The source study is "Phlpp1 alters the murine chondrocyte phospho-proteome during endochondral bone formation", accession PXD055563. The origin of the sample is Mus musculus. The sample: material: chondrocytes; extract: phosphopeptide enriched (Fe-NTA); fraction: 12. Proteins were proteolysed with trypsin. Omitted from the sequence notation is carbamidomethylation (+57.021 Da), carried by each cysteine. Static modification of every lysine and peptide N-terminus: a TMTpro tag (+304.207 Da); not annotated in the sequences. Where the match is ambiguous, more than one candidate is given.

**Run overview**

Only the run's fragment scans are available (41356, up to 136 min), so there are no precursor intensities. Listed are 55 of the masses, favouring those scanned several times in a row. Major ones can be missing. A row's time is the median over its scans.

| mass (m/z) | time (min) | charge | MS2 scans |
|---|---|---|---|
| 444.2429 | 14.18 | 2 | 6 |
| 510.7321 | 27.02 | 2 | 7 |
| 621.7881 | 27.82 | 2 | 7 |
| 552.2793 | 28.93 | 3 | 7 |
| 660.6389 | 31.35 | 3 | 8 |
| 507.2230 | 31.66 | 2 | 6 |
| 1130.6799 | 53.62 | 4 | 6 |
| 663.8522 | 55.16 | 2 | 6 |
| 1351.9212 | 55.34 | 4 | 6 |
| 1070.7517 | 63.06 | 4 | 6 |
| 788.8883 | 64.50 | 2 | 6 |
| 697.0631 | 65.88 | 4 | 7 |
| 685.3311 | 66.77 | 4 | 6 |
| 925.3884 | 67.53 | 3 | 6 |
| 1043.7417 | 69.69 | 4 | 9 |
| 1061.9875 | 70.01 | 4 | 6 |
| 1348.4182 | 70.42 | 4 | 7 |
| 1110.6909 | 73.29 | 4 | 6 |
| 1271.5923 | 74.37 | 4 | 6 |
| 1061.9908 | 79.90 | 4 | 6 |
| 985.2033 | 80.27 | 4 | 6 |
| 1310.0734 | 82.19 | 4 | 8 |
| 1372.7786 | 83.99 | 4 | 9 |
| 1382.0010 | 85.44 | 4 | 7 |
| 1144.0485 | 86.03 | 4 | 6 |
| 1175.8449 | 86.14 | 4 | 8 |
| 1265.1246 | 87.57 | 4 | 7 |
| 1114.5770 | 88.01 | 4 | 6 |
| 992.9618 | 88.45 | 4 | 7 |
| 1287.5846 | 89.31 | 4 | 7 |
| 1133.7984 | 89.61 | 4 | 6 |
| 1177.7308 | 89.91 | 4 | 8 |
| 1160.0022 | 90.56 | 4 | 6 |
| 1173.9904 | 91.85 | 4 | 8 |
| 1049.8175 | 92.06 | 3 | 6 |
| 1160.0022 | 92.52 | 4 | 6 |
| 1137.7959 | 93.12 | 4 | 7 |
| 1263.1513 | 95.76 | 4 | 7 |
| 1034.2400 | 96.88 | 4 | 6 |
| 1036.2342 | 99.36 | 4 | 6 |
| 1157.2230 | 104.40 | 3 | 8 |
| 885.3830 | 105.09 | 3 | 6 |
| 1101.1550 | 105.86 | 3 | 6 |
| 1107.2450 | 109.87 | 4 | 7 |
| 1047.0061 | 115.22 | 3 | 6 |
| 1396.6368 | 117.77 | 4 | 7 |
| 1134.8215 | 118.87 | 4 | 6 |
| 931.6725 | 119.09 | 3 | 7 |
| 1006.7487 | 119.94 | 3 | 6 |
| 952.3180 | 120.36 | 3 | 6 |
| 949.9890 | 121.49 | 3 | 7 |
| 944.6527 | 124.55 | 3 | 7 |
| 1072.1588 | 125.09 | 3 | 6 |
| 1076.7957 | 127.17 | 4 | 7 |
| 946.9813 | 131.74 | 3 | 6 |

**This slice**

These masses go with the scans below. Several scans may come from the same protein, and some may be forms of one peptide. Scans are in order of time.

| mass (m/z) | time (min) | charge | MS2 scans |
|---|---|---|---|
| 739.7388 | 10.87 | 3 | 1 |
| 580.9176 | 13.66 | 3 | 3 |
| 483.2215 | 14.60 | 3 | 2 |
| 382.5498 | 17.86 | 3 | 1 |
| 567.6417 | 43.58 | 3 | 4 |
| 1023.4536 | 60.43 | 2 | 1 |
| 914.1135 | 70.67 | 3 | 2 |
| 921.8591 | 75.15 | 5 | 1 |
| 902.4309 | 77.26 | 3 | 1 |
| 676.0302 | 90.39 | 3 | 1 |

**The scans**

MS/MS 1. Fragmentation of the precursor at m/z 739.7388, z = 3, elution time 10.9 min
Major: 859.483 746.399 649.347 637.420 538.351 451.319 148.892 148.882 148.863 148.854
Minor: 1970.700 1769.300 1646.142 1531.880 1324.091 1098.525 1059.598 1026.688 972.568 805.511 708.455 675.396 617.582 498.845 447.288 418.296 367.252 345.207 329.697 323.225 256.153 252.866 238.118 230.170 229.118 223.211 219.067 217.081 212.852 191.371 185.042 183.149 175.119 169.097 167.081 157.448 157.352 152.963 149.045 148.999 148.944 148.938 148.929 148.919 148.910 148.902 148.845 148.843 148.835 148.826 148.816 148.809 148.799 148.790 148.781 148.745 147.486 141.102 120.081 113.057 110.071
Peak annotations:
451.319,y1 +K
538.351,y2 +S
637.420,y3 +V
708.455,y4 +A
805.511,y5 +P
447.288,b2 +AA
649.347,b4 +SD
746.399,b5 +P
859.483,b6 +L
972.568,b7 +L
1059.598,b8 +S
141.102,int PA-CO
169.097,int PA
ID: AASDPLLSSVS(ph)PAVSK (good); else AASDPLLSS(ph)VSPAVSK (speculative)
Source protein: Transcription factor E3 (Tfe3, Q64092)

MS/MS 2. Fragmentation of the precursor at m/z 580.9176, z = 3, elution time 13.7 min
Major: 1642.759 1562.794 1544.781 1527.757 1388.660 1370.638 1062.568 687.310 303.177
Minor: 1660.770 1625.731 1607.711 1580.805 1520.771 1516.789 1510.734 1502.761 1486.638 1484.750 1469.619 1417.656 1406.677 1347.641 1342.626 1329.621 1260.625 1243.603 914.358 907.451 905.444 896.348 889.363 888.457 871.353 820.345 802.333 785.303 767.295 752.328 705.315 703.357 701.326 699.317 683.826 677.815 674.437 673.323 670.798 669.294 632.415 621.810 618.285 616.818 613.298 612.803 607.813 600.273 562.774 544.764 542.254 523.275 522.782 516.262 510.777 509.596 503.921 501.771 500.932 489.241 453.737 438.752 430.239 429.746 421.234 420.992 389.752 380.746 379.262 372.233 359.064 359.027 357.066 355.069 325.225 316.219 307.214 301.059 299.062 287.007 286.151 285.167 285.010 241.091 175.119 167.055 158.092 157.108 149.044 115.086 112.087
Peak annotations:
175.119,y1 +R
303.177,y2 +Q
489.241,y4 +GE
618.285,y5 +E
674.437,b3 +GRR
157.108,y1-H2O
158.092,y1-NH3
285.167,y2-H2O
286.151,y2-NH3
600.273,y5-H2O
687.310,y6-H3PO4
802.333,y7-H3PO4
372.233,b4-H3PO4++
429.746,b5-H3PO4++
670.798,b9-H3PO4++
112.087,imm. R-NH3
ID: GRRS(ph)DS(ph)EGEQR (good)
Source protein: Splicing factor Cactin (Cactin, Q9CS00)

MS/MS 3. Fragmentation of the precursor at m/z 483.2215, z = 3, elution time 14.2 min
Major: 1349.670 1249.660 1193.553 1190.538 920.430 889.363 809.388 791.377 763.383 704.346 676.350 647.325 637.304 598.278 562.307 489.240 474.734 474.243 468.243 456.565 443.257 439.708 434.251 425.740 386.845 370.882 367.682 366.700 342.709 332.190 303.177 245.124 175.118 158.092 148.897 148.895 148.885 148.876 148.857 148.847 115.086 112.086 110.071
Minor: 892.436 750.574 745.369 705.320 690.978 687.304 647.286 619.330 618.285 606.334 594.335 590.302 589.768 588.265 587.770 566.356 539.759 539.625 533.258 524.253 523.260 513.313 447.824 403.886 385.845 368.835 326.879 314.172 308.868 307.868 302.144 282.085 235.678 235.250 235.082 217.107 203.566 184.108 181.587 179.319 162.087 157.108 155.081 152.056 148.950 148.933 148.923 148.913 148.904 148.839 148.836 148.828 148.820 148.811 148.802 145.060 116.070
Compared with scan 2, this peptide measures about 293.09 Da lighter. The peaks in common include that scan's y1, y2, y4 and y5.
Peak annotations:
175.118,y1 +R
303.177,y2 +Q
489.240,y4 +GE
245.124,y4++
618.285,y5 +E
332.190,b3++ +RSD
157.108,y1-H2O
158.092,y1-NH3
687.304,y6-H3PO4
889.363,y8-H3PO4
366.700,b4-H3PO4++
524.253,b7-H3PO4++
112.086,imm. R-NH3
ID: RSDS(ph)EGEQR (good)
Source protein: Splicing factor Cactin (Cactin, Q9CS00)

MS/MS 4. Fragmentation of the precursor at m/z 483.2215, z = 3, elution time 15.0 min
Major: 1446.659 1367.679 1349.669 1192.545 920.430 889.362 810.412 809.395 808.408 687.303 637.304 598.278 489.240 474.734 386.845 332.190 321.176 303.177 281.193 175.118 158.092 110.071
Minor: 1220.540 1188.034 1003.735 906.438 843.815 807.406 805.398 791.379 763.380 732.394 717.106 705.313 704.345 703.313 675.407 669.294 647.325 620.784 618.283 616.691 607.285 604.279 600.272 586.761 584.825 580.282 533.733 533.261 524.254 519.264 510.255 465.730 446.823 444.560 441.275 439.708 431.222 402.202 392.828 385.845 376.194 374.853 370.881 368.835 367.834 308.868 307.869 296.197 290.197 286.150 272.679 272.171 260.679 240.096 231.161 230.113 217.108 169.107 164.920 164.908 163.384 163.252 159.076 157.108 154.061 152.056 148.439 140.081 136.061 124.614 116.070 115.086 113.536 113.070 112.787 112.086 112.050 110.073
Same precursor as scan 3. Shared peaks include scan 3's b3++, y1, y2, y4 and y5.
Peak annotations:
175.118,y1 +R
303.177,y2 +Q
489.240,y4 +GE
618.283,y5 +E
231.161,b1++ +R
332.190,b3++ +SD
157.108,y1-H2O
158.092,y1-NH3
286.150,y2-NH3
600.272,y5-H2O
687.303,y6-H3PO4
889.362,y8-H3PO4
732.394,b4-H3PO4
431.222,b5-H3PO4++
524.254,b7-H3PO4++
112.086,imm. R-NH3
ID: RSDS(ph)EGEQR (firm)
Source protein: Splicing factor Cactin (Cactin, Q9CS00)

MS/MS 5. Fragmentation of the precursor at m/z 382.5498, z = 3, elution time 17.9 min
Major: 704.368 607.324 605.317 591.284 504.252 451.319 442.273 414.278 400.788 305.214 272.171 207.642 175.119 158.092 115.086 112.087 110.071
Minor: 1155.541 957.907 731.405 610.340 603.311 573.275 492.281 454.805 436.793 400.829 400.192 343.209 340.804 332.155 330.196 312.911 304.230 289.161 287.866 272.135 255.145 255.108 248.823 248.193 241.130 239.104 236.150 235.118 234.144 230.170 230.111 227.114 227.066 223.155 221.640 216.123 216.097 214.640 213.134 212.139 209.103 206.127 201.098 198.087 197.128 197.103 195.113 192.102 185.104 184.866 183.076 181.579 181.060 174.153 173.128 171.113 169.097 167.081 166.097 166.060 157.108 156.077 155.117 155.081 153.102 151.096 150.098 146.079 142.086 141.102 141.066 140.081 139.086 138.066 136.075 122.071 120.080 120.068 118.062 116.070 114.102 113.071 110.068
Peak annotations:
175.119,y1 +R
289.161,y2 +N
504.252,y4 +SQ
591.284,y5 +S
704.368,y6 +L
442.273,b1 +H
221.640,b1++
157.108,y1-H2O
158.092,y1-NH3
272.135,y2-NH3
400.192,y3-NH3
573.275,y5-H2O
414.278,a1
110.071,imm. H
112.087,imm. R-NH3
305.214,intact tag
ID: HLSSQNR (firm)
Source protein: Inosine-5'-monophosphate dehydrogenase 2 (Impdh2, P24547)

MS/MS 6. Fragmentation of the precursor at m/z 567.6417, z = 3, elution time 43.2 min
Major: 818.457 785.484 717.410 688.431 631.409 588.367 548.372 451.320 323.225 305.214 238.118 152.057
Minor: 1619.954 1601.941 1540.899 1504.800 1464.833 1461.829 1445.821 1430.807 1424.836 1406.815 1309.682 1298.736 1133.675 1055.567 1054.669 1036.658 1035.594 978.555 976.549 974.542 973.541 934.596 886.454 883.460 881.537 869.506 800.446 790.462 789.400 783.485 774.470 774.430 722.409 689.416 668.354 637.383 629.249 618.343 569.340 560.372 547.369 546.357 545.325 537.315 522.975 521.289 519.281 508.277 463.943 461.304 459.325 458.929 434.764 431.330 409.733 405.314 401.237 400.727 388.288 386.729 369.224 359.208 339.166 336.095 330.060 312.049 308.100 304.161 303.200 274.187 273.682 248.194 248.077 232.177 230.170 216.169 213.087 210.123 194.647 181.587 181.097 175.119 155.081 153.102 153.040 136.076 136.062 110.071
Peak annotations: none
ID: unassigned

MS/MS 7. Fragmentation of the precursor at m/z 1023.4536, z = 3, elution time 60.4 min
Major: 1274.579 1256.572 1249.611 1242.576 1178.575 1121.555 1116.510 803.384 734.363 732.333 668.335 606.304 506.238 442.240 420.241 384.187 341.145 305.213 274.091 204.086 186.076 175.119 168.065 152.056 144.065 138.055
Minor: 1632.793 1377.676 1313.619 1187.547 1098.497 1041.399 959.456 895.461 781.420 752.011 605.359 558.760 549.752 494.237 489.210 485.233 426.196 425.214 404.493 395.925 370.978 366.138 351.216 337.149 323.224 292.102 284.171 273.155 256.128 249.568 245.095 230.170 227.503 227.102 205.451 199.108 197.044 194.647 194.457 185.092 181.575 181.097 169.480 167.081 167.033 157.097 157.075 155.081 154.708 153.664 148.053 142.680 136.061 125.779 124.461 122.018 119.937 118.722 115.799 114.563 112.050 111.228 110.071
Peak annotations:
175.119,y1 +R
506.238,y4 +PM(ox)S
732.333,y6 +PE
959.456,y8 +NI
1242.576,y11 +GPE
1313.619,y12 +A
420.241,b1 +D
606.304,b3 +GE
734.363,b4 +Q
442.240,y4-CH4SO
489.210,y4-NH3
668.335,y6-CH4SO
781.420,y7-CH4SO
895.461,y8-CH4SO
1121.555,y10-CH4SO
1178.575,y11-CH4SO
1249.611,y12-CH4SO
1377.676,y13-CH4SO
1632.793,y16-CH4SO
803.384,b5-H3PO4
1116.510,b8-H3PO4
1187.547,b9-H3PO4
1274.579,b10-H3PO4
256.128,int ASP
341.145,int PEN
384.187,int PSAQ
305.213,intact tag
ID: DGEQS(ph)PSEASPSAQAGPENIPEPM(ox)SR (firm)
Source protein: Trafficking protein particle complex subunit 12 (Trappc12, Q8K2L8)

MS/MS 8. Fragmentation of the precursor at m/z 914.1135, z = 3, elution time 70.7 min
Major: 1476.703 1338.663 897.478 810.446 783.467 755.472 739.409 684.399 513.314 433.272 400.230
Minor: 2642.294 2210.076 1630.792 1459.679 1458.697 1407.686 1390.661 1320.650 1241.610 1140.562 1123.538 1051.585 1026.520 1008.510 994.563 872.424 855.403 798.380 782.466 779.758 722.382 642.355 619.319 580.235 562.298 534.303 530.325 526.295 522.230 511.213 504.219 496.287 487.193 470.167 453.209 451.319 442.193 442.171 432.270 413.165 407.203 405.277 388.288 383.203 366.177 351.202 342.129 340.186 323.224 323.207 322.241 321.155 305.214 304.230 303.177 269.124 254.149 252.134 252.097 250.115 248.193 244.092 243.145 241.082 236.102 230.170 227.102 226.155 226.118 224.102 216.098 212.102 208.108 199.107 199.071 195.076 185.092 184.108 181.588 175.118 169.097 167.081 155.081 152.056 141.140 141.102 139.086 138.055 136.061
Peak annotations:
175.118,y1 +R
303.177,y2 +Q
400.230,y3 +P
513.314,y4 +L
642.355,y5 +E
739.409,y6 +P
810.446,y7 +A
897.478,y8 +S
1026.520,y9 +E
1140.562,y10 +N
1241.610,y11 +T
1338.663,y12 +P
433.272,b1 +Q
530.325,b2 +P
684.399,b4 +PG
783.467,b5 +V
994.563,b7 +PN
1051.585,b8 +G
383.203,y3-NH3
496.287,y4-NH3
722.382,y6-NH3
1008.510,y9-H2O
1123.538,y10-NH3
1320.650,y12-H2O
1407.686,y13-H3PO4
2210.076,y22-H3PO4
405.277,a1
755.472,a5
141.102,int AP-CO
155.081,int PG
167.081,int PS-H2O
169.097,int AP
184.108,int PN-CO
185.092,int PS
199.107,int PT
212.102,int PN
216.098,int TN
226.118,int PQ
227.102,int PE
244.092,int NE
252.134,int PPG
254.149,int PGV
269.124,int PNG
340.186,int PEL
351.202,int PPGV
366.177,int PNGP
442.193,int PTNE
453.209,int PNGPS
562.298,int PPGVPN
305.214,intact tag
ID: QPPGVPNGPSS(ph)PTNESAPELPQR (good)
Source protein: WAS/WASL-interacting protein family member 2 (Wipf2, Q6PEV3)

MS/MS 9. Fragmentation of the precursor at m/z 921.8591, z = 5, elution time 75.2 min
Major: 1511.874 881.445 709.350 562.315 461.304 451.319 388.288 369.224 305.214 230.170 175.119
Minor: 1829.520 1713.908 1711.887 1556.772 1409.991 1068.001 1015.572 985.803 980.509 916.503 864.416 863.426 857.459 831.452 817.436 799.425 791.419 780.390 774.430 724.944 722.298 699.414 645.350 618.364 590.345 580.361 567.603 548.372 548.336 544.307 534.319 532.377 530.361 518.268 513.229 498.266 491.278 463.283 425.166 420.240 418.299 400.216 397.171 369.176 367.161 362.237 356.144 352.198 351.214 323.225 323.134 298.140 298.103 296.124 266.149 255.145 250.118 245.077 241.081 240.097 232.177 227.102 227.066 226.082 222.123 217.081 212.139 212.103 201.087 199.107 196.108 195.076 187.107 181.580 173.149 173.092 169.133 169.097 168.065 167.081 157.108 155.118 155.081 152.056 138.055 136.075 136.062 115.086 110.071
Peak annotations:
175.119,y1 +R
369.224,y3 +PP
498.266,y4 +E
1711.887,y14
362.237,b1 +G
491.278,b2 +E
562.315,b3 +A
709.350,b4 +M(ox)
780.390,b5 +A
980.509,b7 +TV
1511.874,b9 +VK
157.108,y1-H2O
255.145,y2-NH3
351.214,y3-H2O
352.198,y3-NH3
864.416,y9-NH3
544.307,b3-H2O
645.350,b4-CH4SO
817.436,b6-CH4SO
863.426,b6-H2O
916.503,b7-CH4SO
1015.572,b8-CH4SO
463.283,a2
534.319,a3
155.081,int GP
169.097,int PA
173.092,int AT
199.107,int PE-CO
201.087,int EA
227.102,int PE
298.140,int PAE
356.144,int PEE
369.176,int AAEP
513.229,int PGSAAE
530.361,int KP
532.377,int VK
548.336,int KD
774.430,int PEKD
305.214,intact tag
ID: GEAM(ox)ATVVKPEES(ph)PAEVTS(ph)PVGPEKDPGSAAEPPR (tentative); else GEAM(ox)ATVVKPEES(ph)PAEVT(ph)SPVGPEKDPGSAAEPPR (speculative); else GEAM(ox)ATVVKPEESPAEVT(ph)S(ph)PVGPEKDPGSAAEPPR (speculative)
Source protein: SR-related and CTD-associated factor 4 (Scaf4, Q7TSH6), if the peptide is right

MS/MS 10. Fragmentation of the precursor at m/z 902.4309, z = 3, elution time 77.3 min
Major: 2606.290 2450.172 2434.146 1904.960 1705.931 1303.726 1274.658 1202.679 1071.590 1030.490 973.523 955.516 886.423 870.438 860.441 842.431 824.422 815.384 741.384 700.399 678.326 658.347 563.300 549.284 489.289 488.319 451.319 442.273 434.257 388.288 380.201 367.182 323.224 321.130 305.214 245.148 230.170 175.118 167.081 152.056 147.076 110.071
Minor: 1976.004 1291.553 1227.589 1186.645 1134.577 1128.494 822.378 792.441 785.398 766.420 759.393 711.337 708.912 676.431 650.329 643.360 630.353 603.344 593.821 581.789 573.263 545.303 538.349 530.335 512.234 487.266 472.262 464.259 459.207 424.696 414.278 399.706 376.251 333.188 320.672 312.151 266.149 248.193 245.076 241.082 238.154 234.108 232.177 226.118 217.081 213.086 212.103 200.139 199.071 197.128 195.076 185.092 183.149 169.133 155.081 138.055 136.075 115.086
Peak annotations:
175.118,y1 +R
489.289,y4 +TGR
245.148,y4++
367.182,y6++ +ED
424.696,y7++ +D
442.273,b1 +H
658.347,b3 +SE
759.393,b4 +T
380.201,b4++
860.441,b5 +T
973.523,b6 +L
487.266,b6++
1186.645,b8 +VN
593.821,b8++
472.262,y4-NH3
459.207,y8-H3PO4++
1030.490,y9-H3PO4
573.263,y10-H3PO4++
711.337,y12-H3PO4++
320.672,b3-H2O++
741.384,b4-H2O
842.431,b5-H2O
955.516,b6-H2O
414.278,a1
630.353,a3
110.071,imm. H
136.075,imm. Y
305.214,intact tag
ID: HSETTLVNIYDLS(ph)DEDTGRR (firm)
Source protein: Probable ubiquitin carboxyl-terminal hydrolase MINDY-4 (Mindy4, Q3UQI9)

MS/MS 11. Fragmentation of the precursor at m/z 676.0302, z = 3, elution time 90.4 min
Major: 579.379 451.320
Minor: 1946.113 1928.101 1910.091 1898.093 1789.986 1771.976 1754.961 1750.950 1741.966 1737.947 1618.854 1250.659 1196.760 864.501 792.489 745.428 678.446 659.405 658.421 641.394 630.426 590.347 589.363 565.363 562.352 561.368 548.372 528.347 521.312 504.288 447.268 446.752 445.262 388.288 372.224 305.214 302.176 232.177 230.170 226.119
Peak annotations:
451.320,y1 +K
565.363,y2 +N
678.446,y3 +L
792.489,y4 +N
745.428,b4-H3PO4
446.752,b5-H3PO4++
1250.659,b8-H3PO4
305.214,intact tag
ID: RQSS(ph)FPFNLNK (fair); else RQS(ph)SFPFNLNK (speculative)
Source protein: Serine/threonine-protein phosphatase 2A 56 kDa regulatory subunit (Ppp2r5d, Q7TNL5)

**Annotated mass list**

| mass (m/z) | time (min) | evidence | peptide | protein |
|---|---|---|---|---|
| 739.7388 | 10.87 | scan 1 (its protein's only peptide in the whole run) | AASDPLLSSVS(ph)PAVSK (site uncertain) | Tfe3 (rests on one peptide) |
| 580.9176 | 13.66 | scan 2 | GRRS(ph)DS(ph)EGEQR | Cactin |
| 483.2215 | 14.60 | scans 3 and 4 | RSDS(ph)EGEQR | Cactin |
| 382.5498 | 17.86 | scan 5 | HLSSQNR | Impdh2 |
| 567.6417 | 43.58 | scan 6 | unassigned | - |
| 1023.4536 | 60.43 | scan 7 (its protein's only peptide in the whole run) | DGEQS(ph)PSEASPSAQAGPENIPEPM(ox)SR | Trappc12 (rests on one peptide) |
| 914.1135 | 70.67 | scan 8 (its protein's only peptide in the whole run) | QPPGVPNGPSS(ph)PTNESAPELPQR | Wipf2 (rests on one peptide) |
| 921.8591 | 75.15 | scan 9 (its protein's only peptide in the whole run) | GEAM(ox)ATVVKPEES(ph)PAEVTS(ph)PVGPEKDPGSAAEPPR (uncertain) | Scaf4, if the peptide is right (rests on one peptide) |
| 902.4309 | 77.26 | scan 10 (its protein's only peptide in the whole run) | HSETTLVNIYDLS(ph)DEDTGRR | Mindy4 (rests on one peptide) |
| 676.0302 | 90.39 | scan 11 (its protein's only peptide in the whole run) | RQSS(ph)FPFNLNK (site uncertain) | Ppp2r5d (rests on one peptide) |

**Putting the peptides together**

- Scans 2, 3 and 4: 2 peptides of Splicing factor Cactin (Cactin, Q9CS00). These scans cover residues 77-87 of its 772 residues.